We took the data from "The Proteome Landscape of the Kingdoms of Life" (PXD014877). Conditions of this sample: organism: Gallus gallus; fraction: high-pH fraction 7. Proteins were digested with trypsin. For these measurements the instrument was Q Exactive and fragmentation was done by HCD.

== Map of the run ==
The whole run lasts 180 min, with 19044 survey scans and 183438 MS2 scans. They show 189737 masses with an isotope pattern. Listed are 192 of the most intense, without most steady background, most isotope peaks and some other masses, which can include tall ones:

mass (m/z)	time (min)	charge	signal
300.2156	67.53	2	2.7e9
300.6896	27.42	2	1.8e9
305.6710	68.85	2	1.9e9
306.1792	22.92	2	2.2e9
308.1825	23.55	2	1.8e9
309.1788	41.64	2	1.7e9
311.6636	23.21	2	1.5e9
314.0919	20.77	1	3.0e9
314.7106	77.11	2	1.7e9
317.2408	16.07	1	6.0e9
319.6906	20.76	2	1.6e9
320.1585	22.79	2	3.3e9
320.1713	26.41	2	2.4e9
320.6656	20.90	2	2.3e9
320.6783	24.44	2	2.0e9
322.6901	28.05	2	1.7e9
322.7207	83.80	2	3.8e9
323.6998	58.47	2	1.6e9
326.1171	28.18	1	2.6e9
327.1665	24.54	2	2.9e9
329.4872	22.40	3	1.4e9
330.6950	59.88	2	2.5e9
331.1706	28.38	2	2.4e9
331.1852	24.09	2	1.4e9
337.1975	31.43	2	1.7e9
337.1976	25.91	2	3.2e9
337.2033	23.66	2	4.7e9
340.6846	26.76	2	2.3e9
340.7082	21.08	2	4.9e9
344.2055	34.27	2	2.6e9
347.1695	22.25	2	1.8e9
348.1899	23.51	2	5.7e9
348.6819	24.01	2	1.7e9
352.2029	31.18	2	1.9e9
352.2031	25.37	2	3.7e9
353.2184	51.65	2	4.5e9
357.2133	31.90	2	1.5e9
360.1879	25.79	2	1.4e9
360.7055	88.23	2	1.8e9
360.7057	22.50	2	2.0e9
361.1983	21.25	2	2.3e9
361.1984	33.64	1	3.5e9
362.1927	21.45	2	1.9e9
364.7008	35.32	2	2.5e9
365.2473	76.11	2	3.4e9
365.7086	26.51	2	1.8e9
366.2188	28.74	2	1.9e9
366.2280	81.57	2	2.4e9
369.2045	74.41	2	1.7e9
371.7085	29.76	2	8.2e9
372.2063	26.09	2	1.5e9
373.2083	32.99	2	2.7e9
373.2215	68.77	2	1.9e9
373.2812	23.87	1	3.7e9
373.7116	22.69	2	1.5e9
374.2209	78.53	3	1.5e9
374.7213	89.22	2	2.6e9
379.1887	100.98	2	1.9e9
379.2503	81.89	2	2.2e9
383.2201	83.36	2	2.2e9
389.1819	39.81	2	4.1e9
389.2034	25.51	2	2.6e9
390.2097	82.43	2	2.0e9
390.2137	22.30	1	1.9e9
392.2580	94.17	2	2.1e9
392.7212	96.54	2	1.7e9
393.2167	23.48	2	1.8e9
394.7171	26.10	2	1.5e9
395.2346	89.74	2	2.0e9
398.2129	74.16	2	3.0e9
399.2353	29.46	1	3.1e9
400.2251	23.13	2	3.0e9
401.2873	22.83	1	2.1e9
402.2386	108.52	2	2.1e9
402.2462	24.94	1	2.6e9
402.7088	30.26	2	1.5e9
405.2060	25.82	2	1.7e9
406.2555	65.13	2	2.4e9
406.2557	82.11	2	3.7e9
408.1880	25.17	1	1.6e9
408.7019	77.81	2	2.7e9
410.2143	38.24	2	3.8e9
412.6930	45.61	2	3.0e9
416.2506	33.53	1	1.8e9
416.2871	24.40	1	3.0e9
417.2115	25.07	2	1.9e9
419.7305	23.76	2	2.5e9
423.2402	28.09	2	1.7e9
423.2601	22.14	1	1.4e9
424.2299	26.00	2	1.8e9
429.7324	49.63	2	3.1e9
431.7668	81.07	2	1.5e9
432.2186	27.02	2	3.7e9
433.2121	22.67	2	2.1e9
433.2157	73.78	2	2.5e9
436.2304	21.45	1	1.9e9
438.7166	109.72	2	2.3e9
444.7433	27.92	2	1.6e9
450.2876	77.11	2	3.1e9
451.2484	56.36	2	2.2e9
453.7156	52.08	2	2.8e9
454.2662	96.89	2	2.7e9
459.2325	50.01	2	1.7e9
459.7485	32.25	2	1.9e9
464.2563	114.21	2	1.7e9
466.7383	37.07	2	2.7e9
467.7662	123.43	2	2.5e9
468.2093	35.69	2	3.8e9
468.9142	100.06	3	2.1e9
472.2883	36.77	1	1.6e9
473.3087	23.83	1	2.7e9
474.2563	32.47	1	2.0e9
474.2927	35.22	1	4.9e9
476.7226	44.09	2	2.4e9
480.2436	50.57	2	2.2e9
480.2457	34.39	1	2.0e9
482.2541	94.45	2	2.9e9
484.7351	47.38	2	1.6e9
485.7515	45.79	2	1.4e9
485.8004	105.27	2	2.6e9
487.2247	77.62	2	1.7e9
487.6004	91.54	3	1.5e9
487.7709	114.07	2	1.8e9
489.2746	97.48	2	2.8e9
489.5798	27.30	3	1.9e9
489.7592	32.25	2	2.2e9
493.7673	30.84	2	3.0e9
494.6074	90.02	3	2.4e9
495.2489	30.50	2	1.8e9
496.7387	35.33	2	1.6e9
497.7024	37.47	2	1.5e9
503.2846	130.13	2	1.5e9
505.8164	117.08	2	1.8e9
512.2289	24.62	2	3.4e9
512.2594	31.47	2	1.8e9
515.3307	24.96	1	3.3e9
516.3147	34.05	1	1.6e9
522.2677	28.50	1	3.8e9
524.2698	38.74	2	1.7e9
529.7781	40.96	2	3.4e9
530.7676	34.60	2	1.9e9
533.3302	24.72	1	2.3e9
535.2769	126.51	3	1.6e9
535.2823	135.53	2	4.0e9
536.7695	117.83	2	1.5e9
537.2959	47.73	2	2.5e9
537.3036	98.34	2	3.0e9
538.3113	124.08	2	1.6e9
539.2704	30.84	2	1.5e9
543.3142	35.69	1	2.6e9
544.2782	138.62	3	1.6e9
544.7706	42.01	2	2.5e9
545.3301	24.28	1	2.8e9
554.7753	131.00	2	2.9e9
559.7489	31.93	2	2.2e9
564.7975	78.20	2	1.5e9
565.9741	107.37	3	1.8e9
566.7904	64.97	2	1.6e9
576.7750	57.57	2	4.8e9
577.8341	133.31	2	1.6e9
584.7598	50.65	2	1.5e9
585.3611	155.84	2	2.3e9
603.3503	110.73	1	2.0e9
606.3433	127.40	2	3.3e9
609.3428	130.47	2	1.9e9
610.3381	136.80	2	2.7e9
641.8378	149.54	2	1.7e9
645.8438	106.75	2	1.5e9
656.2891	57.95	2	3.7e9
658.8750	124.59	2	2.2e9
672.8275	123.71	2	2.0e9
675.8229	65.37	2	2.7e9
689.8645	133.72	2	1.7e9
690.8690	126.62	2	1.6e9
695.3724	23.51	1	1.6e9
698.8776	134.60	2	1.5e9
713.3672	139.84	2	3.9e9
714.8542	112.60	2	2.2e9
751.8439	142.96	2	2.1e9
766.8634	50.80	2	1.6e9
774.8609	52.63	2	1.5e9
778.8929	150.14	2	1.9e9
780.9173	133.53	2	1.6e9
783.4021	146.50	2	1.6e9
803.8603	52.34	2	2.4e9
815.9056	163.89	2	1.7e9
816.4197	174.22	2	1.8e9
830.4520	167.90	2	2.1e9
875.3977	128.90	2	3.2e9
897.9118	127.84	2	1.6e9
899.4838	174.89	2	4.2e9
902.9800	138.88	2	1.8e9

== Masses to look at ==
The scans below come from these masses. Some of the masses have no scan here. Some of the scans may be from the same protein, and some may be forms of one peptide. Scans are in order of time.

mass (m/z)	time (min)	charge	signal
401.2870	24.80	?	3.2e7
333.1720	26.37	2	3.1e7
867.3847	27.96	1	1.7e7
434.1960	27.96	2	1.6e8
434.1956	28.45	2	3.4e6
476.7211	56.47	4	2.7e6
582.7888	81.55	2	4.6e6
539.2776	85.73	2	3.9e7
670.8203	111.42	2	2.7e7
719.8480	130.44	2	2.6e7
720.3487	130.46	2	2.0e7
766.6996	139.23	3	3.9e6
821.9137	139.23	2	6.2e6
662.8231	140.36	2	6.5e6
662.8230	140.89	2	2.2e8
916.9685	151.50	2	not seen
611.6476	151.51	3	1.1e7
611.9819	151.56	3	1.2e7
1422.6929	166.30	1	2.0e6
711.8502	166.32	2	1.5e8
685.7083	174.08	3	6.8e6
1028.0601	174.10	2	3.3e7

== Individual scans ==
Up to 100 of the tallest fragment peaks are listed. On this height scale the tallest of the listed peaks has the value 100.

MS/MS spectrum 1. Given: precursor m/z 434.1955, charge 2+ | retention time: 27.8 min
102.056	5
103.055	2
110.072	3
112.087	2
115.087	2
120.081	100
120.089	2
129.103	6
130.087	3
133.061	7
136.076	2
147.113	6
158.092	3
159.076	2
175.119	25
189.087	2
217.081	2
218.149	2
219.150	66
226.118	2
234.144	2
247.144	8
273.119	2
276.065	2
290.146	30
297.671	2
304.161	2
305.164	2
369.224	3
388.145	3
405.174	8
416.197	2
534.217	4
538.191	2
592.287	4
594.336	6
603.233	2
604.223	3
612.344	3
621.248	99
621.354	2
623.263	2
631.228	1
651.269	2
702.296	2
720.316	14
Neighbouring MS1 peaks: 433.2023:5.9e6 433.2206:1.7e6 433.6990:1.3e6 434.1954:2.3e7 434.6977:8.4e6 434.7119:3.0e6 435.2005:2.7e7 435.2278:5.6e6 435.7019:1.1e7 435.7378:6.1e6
Peptide: FVSEDDR
Assignment confidence: highly likely
From: Heat shock 70 kDa protein 4 (HSPA4, A0A1D5PPF8)
Interpreted peaks: imm. E (102.056), imm. R-17 (112.087), imm. F (120.081), y_1-17 (158.092), y_1 (175.119), internal SE-28 (189.087), internal SE (217.081), a_2 (219.150), b_2 (247.144), y_2-17 (273.119), y_2 (290.146), y_3-17 (388.145), y_3 (405.174), y_4 (534.217), y_5-18 (603.233), y_5-17 (604.223), y_5 (621.248), y_6 (720.316)

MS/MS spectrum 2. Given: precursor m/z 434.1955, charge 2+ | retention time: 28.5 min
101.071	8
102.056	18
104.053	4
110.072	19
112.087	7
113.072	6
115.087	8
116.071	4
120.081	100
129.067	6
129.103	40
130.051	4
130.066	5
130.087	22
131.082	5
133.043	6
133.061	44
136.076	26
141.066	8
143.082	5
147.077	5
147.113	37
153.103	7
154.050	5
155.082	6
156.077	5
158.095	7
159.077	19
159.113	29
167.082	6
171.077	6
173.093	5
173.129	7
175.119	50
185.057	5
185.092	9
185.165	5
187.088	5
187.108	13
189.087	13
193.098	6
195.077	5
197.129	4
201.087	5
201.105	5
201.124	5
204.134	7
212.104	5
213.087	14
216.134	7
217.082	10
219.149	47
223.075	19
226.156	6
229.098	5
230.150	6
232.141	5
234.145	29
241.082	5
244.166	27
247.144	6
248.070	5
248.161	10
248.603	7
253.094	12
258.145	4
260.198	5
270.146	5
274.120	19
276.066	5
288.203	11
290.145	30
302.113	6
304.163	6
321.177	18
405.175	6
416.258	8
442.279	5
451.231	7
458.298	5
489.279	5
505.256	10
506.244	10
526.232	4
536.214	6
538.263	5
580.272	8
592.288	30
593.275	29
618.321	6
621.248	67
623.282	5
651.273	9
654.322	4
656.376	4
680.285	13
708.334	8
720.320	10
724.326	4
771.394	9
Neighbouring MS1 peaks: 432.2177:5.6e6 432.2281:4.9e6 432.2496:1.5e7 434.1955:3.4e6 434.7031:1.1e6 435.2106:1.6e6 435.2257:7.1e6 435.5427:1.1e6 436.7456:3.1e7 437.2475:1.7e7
Same precursor as scan 1. The peaks in common include scan 1's b_2, y_1, y_2, y_3, y_5 and y_6.
Peptide: FVSEDDR
Assignment confidence: about even
From: Heat shock 70 kDa protein 4 (HSPA4, A0A1D5PPF8), if the peptide is right
Interpreted peaks: imm. E (102.056), imm. R-17 (112.087), imm. F (120.081), y_1-17 (158.095), y_1 (175.119), a_2 (219.149), b_2 (247.144), y_2 (290.145), y_3 (405.175), y_5 (621.248), y_6 (720.320)

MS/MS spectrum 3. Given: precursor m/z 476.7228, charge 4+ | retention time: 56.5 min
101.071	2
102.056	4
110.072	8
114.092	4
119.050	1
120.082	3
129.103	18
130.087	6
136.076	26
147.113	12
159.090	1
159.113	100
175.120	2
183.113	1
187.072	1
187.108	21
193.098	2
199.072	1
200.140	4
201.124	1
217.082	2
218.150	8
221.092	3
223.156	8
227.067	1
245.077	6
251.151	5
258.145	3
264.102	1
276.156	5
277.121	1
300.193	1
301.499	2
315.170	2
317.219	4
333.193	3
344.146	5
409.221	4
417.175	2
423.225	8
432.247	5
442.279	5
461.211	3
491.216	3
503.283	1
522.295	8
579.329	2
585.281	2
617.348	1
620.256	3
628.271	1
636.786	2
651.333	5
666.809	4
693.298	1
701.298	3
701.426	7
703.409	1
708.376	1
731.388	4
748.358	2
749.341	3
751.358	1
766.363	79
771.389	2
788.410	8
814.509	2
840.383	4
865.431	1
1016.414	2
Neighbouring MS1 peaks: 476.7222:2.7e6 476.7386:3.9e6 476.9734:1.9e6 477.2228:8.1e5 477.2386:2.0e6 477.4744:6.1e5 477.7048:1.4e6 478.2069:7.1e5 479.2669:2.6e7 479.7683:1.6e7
Peptide: AKDEQYDH[Carbamidomethyl]LDEADVAK
Assignment confidence: about even
Alternative assignments: AKDEQYDHLDE[Carbamidomethyl]ADVAK (less likely); AKDEQYDHLD[Carbamidomethyl]EADVAK (less likely); AKDEQYD[Carbamidomethyl]HLDEADVAK (less likely)
From: Heat shock 70 kDa protein 4 (HSPA4, A0A1D5PPF8), if the peptide is right
Interpreted peaks for the leading candidate: imm. Q (101.071), imm. E (102.056), imm. H (110.072), y_1-18 (129.103), y_1-17 (130.087), imm. Y (136.076), y_1 (147.113), y_3^2 (159.113), b_2-17 (183.113), internal AD (187.072), b_2 (200.140), y_2-17 (201.124), internal DE-28 (217.082), y_2 (218.150), internal DE-18 (227.067), internal DE (245.077), y_3-17 (300.193), b_3 (315.170), y_3 (317.219), b_7-17^2 (417.175), y_4 (432.247), y_5 (503.283), y_10^2 (585.281), b_10-17^2 (628.271), b_10^2 (636.786), y_11^2 (666.809), b_11^2 (701.298)

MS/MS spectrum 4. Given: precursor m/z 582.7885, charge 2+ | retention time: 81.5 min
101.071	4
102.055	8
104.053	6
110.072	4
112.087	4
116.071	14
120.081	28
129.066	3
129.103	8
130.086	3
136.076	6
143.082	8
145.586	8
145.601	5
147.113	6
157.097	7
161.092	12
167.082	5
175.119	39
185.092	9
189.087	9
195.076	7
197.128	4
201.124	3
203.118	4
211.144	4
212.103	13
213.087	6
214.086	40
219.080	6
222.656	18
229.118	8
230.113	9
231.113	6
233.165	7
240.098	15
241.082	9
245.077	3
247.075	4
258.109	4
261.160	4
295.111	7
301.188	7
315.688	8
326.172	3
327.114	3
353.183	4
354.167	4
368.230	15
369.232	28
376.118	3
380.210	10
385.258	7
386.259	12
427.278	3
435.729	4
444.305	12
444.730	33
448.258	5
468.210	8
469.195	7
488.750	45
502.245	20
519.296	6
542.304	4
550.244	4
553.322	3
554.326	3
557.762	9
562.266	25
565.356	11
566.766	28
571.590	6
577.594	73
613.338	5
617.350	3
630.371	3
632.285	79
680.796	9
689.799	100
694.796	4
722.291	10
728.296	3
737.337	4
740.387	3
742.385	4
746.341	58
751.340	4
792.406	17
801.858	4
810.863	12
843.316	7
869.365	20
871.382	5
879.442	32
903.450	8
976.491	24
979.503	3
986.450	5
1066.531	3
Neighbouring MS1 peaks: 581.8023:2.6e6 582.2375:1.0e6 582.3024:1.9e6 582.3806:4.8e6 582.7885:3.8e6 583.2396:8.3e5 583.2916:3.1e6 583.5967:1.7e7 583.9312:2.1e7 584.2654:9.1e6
Peptide: STPSC[Carbamidomethyl]IAFGPK
Assignment confidence: almost certain
From: Heat shock 70 kDa protein 4 (HSPA4, A0A1D5PPF8)
Interpreted peaks: imm. F (120.081), y_1-18 (129.103), y_1-17 (130.086), y_1 (147.113), a_2 (161.092), b_2 (189.087), y_3 (301.188), y_4 (448.258), y_9^2 (488.750), y_5 (519.296), y_7 (792.406), y_8 (879.442), y_9 (976.491)

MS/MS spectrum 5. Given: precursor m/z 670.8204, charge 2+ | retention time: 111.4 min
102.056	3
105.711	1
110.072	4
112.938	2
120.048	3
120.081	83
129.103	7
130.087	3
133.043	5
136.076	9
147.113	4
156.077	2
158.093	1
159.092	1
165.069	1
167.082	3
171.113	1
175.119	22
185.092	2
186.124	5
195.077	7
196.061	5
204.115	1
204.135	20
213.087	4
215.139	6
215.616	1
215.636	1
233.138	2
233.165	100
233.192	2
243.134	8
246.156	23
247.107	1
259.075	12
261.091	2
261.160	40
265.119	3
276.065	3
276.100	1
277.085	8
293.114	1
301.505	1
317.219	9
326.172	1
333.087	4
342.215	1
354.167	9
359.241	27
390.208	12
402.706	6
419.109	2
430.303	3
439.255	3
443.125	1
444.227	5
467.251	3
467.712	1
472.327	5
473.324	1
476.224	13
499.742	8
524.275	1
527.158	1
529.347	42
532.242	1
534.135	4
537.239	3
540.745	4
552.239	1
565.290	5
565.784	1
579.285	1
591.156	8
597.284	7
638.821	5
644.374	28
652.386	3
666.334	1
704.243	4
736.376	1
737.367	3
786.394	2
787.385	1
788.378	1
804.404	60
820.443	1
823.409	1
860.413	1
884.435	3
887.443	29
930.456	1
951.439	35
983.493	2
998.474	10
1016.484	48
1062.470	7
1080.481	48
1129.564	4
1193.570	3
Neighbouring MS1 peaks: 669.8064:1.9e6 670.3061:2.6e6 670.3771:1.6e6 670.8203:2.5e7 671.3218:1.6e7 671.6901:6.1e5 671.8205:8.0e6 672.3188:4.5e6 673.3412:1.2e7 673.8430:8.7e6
Peptide: FLEM[Oxidation]C[Carbamidomethyl]DGLLAR
Assignment confidence: almost certain
From: Heat shock 70 kDa protein 4 (HSPA4, A0A1D5PPF8)
Interpreted peaks: imm. E (102.056), imm. F (120.081), imm. C(cam) (133.043), y_1-17 (158.093), internal GL (171.113), y_1 (175.119), internal LE-28 (215.139), a_2 (233.165), internal LE (243.134), y_2 (246.156), internal EM[Oxidation]-18 (259.075), b_2 (261.160), internal C[Carbamidomethyl]D (276.065), internal EM[Oxidation] (277.085), internal C[Carbamidomethyl]DG (333.087), y_3-17 (342.215), y_3 (359.241), y_7^2 (402.706), y_8-64^2 (444.227), y_8-17^2 (467.712), y_4 (472.327), y_8^2 (476.224), y_5 (529.347), b_4 (537.239), y_9^2 (540.745), y_10-64^2 (565.290), y_10^2 (597.284), prec-64^2 (638.821), y_6 (644.374), y_7-18 (786.394), y_7-17 (787.385), y_7 (804.404), y_8-64 (887.443), y_8 (951.439), y_9-64 (1016.484), y_9-18 (1062.470), y_9 (1080.481), y_10-64 (1129.564), y_10 (1193.570)

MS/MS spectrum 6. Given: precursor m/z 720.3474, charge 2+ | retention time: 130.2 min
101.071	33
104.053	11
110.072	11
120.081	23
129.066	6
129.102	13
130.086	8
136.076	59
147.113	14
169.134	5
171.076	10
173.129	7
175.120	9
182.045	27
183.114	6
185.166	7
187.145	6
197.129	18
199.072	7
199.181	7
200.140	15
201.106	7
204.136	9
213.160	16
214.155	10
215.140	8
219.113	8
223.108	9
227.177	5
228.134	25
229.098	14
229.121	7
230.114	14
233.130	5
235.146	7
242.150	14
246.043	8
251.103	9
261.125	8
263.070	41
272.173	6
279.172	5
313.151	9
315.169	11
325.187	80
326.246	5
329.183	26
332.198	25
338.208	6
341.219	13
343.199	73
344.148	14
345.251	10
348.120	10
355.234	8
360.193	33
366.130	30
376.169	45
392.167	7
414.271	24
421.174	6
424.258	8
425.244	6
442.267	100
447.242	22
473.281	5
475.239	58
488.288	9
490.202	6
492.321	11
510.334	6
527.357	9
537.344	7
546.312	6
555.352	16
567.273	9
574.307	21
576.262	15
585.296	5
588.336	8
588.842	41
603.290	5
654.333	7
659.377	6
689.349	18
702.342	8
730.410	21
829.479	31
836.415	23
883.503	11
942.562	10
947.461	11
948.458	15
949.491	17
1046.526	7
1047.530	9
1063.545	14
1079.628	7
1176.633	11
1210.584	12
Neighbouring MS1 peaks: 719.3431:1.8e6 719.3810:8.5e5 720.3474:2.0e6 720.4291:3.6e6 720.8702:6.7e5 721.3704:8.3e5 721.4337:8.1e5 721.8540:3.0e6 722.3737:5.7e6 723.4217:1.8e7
Peptide: DM[Oxidation]LNLFIENEGK picked at isotope +1
Assignment confidence: highly likely
From: Heat shock 70 kDa protein 4 (HSPA4, A0A1D5PPF8)
Interpreted peaks: imm. M (104.053), imm. F (120.081), y_1-18 (129.102), y_1-17 (130.086), y_1 (147.113), b_2-64 (199.072), y_2 (204.136), b_2 (263.070), y_3-18 (315.169), b_4 (490.202), y_5 (576.262), b_5 (603.290), y_6 (689.349), y_7 (836.415), y_8 (949.491), y_9-17 (1046.526), y_9-17+i (1047.530), y_9 (1063.545), y_10 (1176.633)

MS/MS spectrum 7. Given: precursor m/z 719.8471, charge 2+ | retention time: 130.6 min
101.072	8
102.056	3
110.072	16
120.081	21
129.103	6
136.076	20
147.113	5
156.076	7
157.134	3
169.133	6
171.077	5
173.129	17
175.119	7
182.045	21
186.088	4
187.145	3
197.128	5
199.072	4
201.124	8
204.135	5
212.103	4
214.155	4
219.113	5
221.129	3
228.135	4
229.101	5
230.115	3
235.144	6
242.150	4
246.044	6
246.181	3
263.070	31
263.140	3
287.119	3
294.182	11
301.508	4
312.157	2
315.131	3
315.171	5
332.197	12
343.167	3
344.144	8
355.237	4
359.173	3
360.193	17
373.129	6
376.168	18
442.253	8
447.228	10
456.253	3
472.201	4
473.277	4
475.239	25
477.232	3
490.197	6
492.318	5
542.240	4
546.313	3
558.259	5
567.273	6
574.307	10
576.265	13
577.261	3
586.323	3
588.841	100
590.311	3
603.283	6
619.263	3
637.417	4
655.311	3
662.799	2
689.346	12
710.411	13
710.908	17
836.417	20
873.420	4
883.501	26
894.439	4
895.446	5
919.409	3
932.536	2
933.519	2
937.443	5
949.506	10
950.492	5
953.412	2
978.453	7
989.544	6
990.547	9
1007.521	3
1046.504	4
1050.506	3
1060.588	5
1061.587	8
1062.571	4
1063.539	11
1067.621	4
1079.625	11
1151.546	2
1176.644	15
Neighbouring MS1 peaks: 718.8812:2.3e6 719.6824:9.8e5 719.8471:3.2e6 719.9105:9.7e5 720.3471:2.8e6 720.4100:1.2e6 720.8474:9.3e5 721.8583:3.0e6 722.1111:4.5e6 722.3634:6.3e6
Peptide: DM[Oxidation]LNLFIENEGK
Assignment confidence: almost certain
From: Heat shock 70 kDa protein 4 (HSPA4, A0A1D5PPF8)
Interpreted peaks: imm. E (102.056), imm. F (120.081), y_1-18 (129.103), y_1 (147.113), b_2-64 (199.072), y_2 (204.135), b_2 (263.070), b_3-64 (312.157), y_3-18 (315.171), y_4 (447.228), b_4 (490.197), y_5-18 (558.259), y_5 (576.265), b_5 (603.283), y_6 (689.346), y_7 (836.417), y_8 (949.506), y_9-17 (1046.504), y_9 (1063.539), y_10 (1176.644)

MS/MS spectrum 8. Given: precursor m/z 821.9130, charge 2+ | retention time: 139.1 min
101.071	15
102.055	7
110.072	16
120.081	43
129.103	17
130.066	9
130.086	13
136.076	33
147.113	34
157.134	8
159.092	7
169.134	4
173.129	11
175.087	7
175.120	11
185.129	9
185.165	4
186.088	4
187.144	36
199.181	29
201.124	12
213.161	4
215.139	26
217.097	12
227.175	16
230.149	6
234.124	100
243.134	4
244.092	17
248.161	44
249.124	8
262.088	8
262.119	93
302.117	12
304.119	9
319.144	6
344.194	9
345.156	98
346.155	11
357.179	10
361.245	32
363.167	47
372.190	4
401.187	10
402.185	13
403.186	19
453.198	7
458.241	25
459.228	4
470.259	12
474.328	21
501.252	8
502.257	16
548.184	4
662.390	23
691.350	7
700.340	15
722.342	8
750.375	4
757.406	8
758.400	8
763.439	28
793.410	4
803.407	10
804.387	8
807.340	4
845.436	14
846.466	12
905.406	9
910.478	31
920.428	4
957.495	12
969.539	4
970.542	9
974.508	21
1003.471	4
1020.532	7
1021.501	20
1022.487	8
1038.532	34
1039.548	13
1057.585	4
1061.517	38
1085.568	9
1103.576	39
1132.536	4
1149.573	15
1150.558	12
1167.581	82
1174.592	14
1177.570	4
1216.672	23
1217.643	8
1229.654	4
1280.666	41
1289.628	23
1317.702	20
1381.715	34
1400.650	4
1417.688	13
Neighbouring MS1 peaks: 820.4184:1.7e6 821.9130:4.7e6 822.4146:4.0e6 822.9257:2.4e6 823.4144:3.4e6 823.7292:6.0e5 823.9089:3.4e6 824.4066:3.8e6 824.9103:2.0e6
Peptide: NFTIEQM[Oxidation]TGMLLTK
Assignment confidence: almost certain
From: Heat shock 70 kDa protein 4 (HSPA4, A0A1D5PPF8)
Interpreted peaks: imm. Q (101.071), imm. E (102.055), imm. F (120.081), y_1-18 (129.103), y_1-17 (130.086), y_1 (147.113), internal TI-28 (187.144), internal TI (215.139), y_2-18 (230.149), a_2 (234.124), internal IE (243.134), y_2 (248.161), internal FT (249.124), b_2 (262.119), b_3-18 (345.156), y_3 (361.245), b_3 (363.167), b_4-18 (458.241), b_4-17 (459.228), y_4 (474.328), y_6 (662.390), y_7 (763.439), y_8 (910.478), y_9-18 (1020.532), y_9-17 (1021.501), y_9 (1038.532), y_10-64 (1103.576), y_10-18 (1149.573), y_10-17 (1150.558), y_10 (1167.581), y_11 (1280.666), y_12-64 (1317.702), y_12 (1381.715)
Probably mixed in: IIQDLSESSFTYLK, 2+, precursor 822.43. Ions: b_2 (227.175), b_4 (470.259), y_7 (845.436), y_9 (1061.517), y_11 (1289.628), y_12 (1417.688)

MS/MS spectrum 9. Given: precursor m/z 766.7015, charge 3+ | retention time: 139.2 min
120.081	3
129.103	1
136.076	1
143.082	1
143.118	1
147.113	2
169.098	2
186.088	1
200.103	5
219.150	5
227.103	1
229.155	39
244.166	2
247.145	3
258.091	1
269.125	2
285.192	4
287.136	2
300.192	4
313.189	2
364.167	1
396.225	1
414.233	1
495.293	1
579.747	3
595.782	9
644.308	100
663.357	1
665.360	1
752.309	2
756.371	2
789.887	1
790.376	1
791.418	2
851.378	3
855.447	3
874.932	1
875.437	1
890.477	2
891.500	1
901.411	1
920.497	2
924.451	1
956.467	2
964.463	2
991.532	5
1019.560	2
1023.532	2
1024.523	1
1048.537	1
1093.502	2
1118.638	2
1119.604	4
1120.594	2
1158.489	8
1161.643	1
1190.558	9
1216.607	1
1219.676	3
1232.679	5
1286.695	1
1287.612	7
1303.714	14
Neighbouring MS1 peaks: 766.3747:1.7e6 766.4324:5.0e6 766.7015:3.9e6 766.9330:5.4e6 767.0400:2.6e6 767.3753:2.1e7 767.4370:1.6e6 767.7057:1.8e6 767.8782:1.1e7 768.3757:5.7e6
Peptide: K[Carbamidomethyl]PVVDC[Carbamidomethyl]VVSVPC[Carbamidomethyl]FYTDAER
Assignment confidence: less likely
From: Heat shock 70 kDa protein 4 (HSPA4, A0A1D5PPF8), if the peptide is right
Interpreted peaks: imm. F (120.081), imm. Y (136.076), y_2-17 (287.136), y_9^2 (579.747), b_6 (756.371), b_7 (855.447), y_7 (901.411), b_9-18 (1023.532), b_9-17 (1024.523), y_9 (1158.489)

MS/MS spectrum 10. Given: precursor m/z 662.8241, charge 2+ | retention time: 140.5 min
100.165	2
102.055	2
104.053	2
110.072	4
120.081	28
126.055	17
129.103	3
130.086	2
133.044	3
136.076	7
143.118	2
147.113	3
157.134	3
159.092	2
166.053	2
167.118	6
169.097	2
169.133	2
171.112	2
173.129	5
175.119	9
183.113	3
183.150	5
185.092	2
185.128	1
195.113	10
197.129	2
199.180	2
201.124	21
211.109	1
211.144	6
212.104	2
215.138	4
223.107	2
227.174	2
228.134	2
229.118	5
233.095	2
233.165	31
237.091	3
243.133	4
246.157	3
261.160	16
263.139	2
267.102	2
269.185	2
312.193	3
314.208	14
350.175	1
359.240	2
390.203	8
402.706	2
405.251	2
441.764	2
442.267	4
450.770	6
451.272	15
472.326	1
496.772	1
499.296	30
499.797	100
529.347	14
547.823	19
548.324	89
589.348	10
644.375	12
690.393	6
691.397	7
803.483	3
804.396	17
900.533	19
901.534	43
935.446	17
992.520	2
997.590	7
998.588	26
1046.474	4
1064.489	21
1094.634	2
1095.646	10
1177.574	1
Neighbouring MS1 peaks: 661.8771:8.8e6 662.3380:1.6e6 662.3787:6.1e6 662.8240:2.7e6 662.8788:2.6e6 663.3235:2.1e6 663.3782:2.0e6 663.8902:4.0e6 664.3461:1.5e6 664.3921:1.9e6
Compared with scan 5, the neutral mass is about 15.99 Da lighter. Shared peaks include scan 5's b_2, y_1, y_2, y_3, y_4, y_5, y_6 and y_7^2. Shifted by that mass: that scan's y_8 to 935.446, y_9 to 1064.489, y_10 to 1177.574.
Peptide: FLEMC[Carbamidomethyl]DGLLAR
Assignment confidence: almost certain
From: Heat shock 70 kDa protein 4 (HSPA4, A0A1D5PPF8)
Interpreted peaks: imm. E (102.055), imm. M (104.053), imm. F (120.081), imm. C(cam) (133.044), y_1 (175.119), a_2 (233.165), y_2 (246.157), b_2 (261.160), y_3 (359.240), b_3 (390.203), y_7^2 (402.706), y_4 (472.326), y_5 (529.347), y_6 (644.375), y_8 (935.446), y_9-18 (1046.474), y_9 (1064.489), y_10 (1177.574)

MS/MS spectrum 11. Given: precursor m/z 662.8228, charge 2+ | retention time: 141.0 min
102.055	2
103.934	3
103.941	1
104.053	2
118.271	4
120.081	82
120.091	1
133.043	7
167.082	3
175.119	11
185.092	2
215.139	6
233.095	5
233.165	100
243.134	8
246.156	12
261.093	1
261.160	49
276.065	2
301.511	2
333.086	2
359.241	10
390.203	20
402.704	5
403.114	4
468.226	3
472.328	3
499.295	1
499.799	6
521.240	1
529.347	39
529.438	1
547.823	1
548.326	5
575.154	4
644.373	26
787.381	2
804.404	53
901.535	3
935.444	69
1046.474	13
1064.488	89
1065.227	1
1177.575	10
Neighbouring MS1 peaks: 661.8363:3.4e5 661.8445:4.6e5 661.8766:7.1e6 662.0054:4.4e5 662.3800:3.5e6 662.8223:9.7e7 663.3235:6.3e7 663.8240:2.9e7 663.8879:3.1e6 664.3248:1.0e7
The same precursor as scan 10. The peaks in common include that scan's y_3, y_4, y_5, y_6, y_7^2, y_8, y_9 and y_10.
Peptide: FLEMC[Carbamidomethyl]DGLLAR
Assignment confidence: almost certain
From: Heat shock 70 kDa protein 4 (HSPA4, A0A1D5PPF8)
Interpreted peaks: imm. E (102.055), imm. M (104.053), imm. F (120.081), imm. C(cam) (133.043), y_1 (175.119), internal LE-28 (215.139), internal EM-28 (233.095), a_2 (233.165), internal LE (243.134), y_2 (246.156), internal EM (261.093), b_2 (261.160), internal C[Carbamidomethyl]D (276.065), internal C[Carbamidomethyl]DG (333.086), y_3 (359.241), b_3 (390.203), y_7^2 (402.704), y_8^2 (468.226), y_4 (472.328), b_4 (521.240), y_5 (529.347), y_6 (644.373), y_7-17 (787.381), y_7 (804.404), y_8 (935.444), y_9-18 (1046.474), y_9 (1064.488), y_10 (1177.575)

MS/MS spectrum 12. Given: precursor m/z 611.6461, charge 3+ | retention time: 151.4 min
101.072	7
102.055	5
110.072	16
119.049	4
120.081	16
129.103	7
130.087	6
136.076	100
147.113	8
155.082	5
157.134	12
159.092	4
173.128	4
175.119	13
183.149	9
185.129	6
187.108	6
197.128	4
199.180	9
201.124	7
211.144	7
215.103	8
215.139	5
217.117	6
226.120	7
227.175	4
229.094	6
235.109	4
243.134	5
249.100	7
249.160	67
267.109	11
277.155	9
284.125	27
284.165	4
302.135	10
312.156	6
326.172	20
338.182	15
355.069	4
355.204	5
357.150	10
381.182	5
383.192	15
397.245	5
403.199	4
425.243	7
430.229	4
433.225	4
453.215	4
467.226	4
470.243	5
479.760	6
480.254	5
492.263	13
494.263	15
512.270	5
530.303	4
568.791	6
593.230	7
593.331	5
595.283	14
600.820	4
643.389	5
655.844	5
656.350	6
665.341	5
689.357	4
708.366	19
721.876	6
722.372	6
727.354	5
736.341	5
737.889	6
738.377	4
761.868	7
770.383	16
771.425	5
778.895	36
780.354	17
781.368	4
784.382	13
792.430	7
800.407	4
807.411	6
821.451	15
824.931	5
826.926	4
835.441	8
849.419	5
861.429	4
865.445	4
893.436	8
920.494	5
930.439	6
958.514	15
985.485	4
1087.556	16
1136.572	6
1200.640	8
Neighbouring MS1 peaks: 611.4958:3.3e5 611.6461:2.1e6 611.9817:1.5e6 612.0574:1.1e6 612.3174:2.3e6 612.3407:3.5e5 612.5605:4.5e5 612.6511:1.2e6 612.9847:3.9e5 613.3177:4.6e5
Peptide: YINNQLEHLIQEYR
Assignment confidence: almost certain
From: Intraflagellar transport protein 57 homolog (IFT57, A0A8V0XN99)
Interpreted peaks: imm. Q (101.072), imm. E (102.055), imm. H (110.072), imm. Y (136.076), y_1 (175.119), internal LI-28 (199.180), internal LE-28 (215.139), internal LI (227.175), internal NN (229.094), internal LE (243.134), internal EH-18 (249.100), a_2 (249.160), internal EH (267.109), b_2 (277.155), y_2 (338.182), internal NNQ (357.150), y_3 (467.226), y_7^2 (479.760), y_4 (595.283), y_9^2 (600.820), y_10-18^2 (655.844), y_10-18^2+i (656.350), y_5 (708.366), y_11^2 (721.876), y_11^2+i (722.372), y_12-17^2 (770.383), y_12^2 (778.895), y_6 (821.451), y_13-17^2 (826.926), y_13^2 (835.441), y_7 (958.514), y_8 (1087.556), y_9 (1200.640)

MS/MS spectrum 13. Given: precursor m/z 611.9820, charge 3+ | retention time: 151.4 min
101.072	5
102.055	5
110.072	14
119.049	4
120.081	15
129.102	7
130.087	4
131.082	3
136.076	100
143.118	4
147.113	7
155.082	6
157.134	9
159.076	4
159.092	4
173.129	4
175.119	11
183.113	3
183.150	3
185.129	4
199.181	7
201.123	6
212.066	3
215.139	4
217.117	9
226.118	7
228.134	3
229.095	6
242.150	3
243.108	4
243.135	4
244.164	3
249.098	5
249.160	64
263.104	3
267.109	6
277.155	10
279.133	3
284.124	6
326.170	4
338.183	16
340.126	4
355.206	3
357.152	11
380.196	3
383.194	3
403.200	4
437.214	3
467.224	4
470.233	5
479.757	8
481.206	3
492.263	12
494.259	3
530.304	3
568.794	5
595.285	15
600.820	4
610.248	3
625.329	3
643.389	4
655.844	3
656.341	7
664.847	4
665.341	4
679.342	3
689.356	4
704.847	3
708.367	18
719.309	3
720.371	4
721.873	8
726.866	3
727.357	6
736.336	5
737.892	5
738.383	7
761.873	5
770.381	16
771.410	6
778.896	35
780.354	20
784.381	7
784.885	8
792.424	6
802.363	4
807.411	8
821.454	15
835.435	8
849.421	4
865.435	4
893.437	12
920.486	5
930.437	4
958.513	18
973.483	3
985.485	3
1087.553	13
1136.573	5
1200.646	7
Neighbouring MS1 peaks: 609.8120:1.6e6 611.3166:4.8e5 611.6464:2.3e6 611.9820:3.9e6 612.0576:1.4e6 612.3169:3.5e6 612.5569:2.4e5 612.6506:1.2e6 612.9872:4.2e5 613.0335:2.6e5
Peptide: YINNQLEHLIQEYR picked at isotope +1
Assignment confidence: almost certain
From: Intraflagellar transport protein 57 homolog (IFT57, A0A8V0XN99)
Interpreted peaks: imm. Q (101.072), imm. E (102.055), imm. H (110.072), imm. Y (136.076), y_1 (175.119), internal LE-28 (215.139), internal IN (228.134), internal NN (229.095), internal QL (242.150), internal NQ (243.108), internal LE (243.135), internal EH-18 (249.098), a_2 (249.160), internal EH (267.109), b_2 (277.155), y_2 (338.183), internal NNQ (357.152), internal LEH (380.196), y_3 (467.224), internal INNQ (470.233), y_7^2 (479.757), y_4 (595.285), y_9^2 (600.820), y_10-18^2 (655.844), y_10-17^2 (656.341), y_10^2 (664.847), y_5 (708.367), y_11^2 (721.873), y_12-17^2 (770.381), y_12^2 (778.896), y_6 (821.454), y_13^2 (835.435), y_7 (958.513), y_8 (1087.553), y_9 (1200.646)

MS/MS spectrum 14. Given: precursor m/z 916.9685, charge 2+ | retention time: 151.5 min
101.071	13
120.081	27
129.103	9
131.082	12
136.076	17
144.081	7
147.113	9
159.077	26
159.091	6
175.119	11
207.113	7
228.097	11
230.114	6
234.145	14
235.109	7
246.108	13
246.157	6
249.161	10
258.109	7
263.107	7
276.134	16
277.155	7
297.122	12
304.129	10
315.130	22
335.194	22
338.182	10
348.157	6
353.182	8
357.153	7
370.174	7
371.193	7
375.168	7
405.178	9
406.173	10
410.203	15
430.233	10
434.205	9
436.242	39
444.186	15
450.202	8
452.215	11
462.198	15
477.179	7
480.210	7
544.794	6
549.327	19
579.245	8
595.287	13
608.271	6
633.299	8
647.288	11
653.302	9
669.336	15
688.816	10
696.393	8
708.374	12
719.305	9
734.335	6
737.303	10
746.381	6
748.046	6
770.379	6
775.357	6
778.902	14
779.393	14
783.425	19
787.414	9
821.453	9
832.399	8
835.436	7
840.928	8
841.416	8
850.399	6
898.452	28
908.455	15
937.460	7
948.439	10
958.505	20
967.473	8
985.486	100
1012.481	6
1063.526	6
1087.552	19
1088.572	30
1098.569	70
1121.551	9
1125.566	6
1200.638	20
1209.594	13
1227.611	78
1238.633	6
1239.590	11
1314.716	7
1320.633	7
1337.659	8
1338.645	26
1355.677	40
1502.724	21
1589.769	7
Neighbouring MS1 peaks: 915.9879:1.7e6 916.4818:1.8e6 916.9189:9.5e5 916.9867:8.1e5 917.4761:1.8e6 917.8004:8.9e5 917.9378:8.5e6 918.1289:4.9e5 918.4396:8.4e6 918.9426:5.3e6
Same neutral mass as scan 12, at another charge and at about the same time. Shared peaks include that scan's y_4, y_5, y_6, y_7, y_8, y_9, y_12^2 and y_13^2.
Peptide: YINNQLEHLIQEYR
Assignment confidence: almost certain
From: Intraflagellar transport protein 57 homolog (IFT57, A0A8V0XN99)
Interpreted peaks: imm. Q (101.071), imm. Y (136.076), y_1 (175.119), a_2 (249.161), b_2 (277.155), y_2 (338.182), y_3-17 (450.202), y_4 (595.287), b_5 (633.299), y_5 (708.374), b_6 (746.381), y_12-17^2 (770.379), y_12^2 (778.902), y_6 (821.453), y_13^2 (835.436), prec-17^2 (908.455), y_7 (958.505), b_8 (1012.481), y_8 (1087.552), b_9 (1125.566), y_9 (1200.638)

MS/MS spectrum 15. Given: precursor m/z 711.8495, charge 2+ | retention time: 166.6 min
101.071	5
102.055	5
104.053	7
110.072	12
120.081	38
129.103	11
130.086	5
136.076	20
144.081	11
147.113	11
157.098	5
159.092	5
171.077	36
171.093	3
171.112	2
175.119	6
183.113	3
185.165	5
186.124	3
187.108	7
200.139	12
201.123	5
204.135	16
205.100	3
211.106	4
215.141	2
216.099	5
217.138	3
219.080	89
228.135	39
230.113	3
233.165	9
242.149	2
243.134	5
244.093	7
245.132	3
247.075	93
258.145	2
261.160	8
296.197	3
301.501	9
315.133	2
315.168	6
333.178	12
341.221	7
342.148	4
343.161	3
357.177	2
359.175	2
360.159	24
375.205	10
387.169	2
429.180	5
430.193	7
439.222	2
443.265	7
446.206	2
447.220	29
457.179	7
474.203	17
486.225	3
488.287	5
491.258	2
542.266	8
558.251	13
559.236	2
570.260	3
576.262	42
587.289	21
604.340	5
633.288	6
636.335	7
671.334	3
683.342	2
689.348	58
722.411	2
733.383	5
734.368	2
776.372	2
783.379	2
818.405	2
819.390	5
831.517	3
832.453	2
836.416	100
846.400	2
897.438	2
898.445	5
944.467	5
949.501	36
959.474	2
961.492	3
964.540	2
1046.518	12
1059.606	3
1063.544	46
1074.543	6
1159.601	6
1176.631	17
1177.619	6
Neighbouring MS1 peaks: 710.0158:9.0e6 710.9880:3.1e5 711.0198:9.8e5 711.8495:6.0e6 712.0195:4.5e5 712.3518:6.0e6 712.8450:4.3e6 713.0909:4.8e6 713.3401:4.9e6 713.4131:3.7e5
Compared with scan 7, the neutral mass is about 16.00 Da lighter. Recurring here: scan 7's y_2, y_4, y_5, y_6, y_7, y_8, y_9 and y_10. Shifted by that mass: that scan's b_2 to 247.075, b_4 to 474.203, b_5 to 587.289.
Peptide: DMLNLFIENEGK
Assignment confidence: almost certain
From: Heat shock 70 kDa protein 4 (HSPA4, A0A1D5PPF8)
Interpreted peaks: imm. E (102.055), imm. M (104.053), imm. F (120.081), y_1-18 (129.103), y_1-17 (130.086), y_1 (147.113), y_2-18 (186.124), y_2-17 (187.108), internal LN-28 (200.139), y_2 (204.135), internal IE-28 (215.141), internal EN-28 (216.099), internal ML-28 (217.138), a_2 (219.080), internal LN (228.135), internal LF-28 (233.165), internal IE (243.134), internal EN (244.093), internal ML (245.132), b_2 (247.075), internal LF (261.160), y_3-18 (315.168), y_3 (333.178), internal LNL (341.221), b_3-18 (342.148), internal IEN (357.177), internal MLN (359.175), b_3 (360.159), internal NLF (375.205), y_4-17 (430.193), a_4 (446.206), y_4 (447.220), b_4-17 (457.179), b_4 (474.203), internal LNLF (488.287), y_5-18 (558.251), y_5-17 (559.236), b_5-17 (570.260), y_5 (576.262), b_5 (587.289), y_6-18 (671.334), y_6 (689.348), y_7-18 (818.405), y_7-17 (819.390), y_7 (836.416), y_8 (949.501), y_9-17 (1046.518), y_9 (1063.544), y_10-17 (1159.601), y_10 (1176.631)

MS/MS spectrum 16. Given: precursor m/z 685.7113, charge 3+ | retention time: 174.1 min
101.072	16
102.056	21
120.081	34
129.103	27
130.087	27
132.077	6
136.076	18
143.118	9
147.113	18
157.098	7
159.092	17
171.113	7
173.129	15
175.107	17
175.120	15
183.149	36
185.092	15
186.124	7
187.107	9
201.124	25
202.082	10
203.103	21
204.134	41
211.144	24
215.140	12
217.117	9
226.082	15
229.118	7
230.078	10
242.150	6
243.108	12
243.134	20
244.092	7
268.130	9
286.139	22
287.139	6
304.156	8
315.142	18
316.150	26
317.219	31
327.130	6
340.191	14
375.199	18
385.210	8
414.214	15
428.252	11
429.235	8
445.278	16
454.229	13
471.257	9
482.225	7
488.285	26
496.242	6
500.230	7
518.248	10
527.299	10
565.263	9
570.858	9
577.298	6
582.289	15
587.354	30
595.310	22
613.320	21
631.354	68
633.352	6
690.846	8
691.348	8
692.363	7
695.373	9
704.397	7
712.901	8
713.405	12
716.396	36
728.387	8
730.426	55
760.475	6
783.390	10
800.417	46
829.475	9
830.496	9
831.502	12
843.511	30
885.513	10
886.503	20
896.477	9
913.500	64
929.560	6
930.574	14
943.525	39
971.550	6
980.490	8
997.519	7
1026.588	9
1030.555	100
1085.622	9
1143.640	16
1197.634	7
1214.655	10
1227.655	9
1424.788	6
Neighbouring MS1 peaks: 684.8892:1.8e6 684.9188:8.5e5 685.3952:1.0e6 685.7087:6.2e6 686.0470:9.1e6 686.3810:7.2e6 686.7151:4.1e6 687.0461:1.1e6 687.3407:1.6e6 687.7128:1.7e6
Peptide: TTTVDLPIENQLVWQIGK
Assignment confidence: almost certain
From: Heat shock 70 kDa protein 4 (HSPA4, A0A1D5PPF8)
Interpreted peaks: imm. Q (101.072), imm. E (102.056), y_1-18 (129.103), y_1-17 (130.087), y_1 (147.113), imm. W (159.092), a_2 (175.107), b_2-18 (185.092), y_2-18 (186.124), y_2-17 (187.107), b_2 (203.103), y_2 (204.134), b_3-18 (286.139), internal TVD (316.150), y_3 (317.219), b_4-18 (385.210), internal VWQ (414.214), y_4-17 (428.252), internal TVDL (429.235), y_4 (445.278), internal PIEN (454.229), b_5 (518.248), internal QLVW (527.299), internal PIENQ (582.289), b_6-18 (613.320), y_5 (631.354), internal PIENQL (695.373), y_12^2 (712.901), y_6-17 (713.405), b_7 (728.387), y_6 (730.426), y_7 (843.511), y_9 (1085.622), y_10-17 (1197.634), y_10 (1214.655)

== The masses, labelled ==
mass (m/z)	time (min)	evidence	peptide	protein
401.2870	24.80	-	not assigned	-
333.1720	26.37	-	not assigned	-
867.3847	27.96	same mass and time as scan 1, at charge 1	FVSEDDR	HSPA4
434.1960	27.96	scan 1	FVSEDDR	HSPA4
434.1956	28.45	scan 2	FVSEDDR (uncertain)	HSPA4, if the peptide is right
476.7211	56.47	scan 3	AKDEQYDH[Carbamidomethyl]LDEADVAK (uncertain)	HSPA4, if the peptide is right
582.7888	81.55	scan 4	STPSC[Carbamidomethyl]IAFGPK	HSPA4
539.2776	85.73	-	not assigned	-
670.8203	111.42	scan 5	FLEM[Oxidation]C[Carbamidomethyl]DGLLAR	HSPA4
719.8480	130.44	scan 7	DM[Oxidation]LNLFIENEGK	HSPA4
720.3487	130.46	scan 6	DM[Oxidation]LNLFIENEGK picked at isotope +1	HSPA4
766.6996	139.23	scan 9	K[Carbamidomethyl]PVVDC[Carbamidomethyl]VVSVPC[Carbamidomethyl]FYTDAER (only a guess)	HSPA4, if the peptide is right
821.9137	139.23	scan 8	NFTIEQM[Oxidation]TGMLLTK	HSPA4
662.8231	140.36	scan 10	FLEMC[Carbamidomethyl]DGLLAR	HSPA4
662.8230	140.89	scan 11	FLEMC[Carbamidomethyl]DGLLAR	HSPA4
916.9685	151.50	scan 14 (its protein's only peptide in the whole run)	YINNQLEHLIQEYR	IFT57 (rests on one peptide)
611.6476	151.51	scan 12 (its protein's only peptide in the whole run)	YINNQLEHLIQEYR	IFT57 (rests on one peptide)
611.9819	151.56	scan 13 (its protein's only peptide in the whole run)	YINNQLEHLIQEYR picked at isotope +1	IFT57 (rests on one peptide)
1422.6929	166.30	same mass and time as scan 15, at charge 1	DMLNLFIENEGK	HSPA4
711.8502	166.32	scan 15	DMLNLFIENEGK	HSPA4
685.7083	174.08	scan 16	TTTVDLPIENQLVWQIGK	HSPA4
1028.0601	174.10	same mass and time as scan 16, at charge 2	TTTVDLPIENQLVWQIGK	HSPA4

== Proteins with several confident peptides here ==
- Scans 1, 4, 5, 6, 7, 8, 10, 11, 15 and 16: 6 peptides of Heat shock 70 kDa protein 4 (HSPA4, A0A1D5PPF8). These scans cover residues 34-44, 111-124, 306-316, 574-603 and 639-645 of its 840 residues. Scans 2, 3 and 9 may belong here too.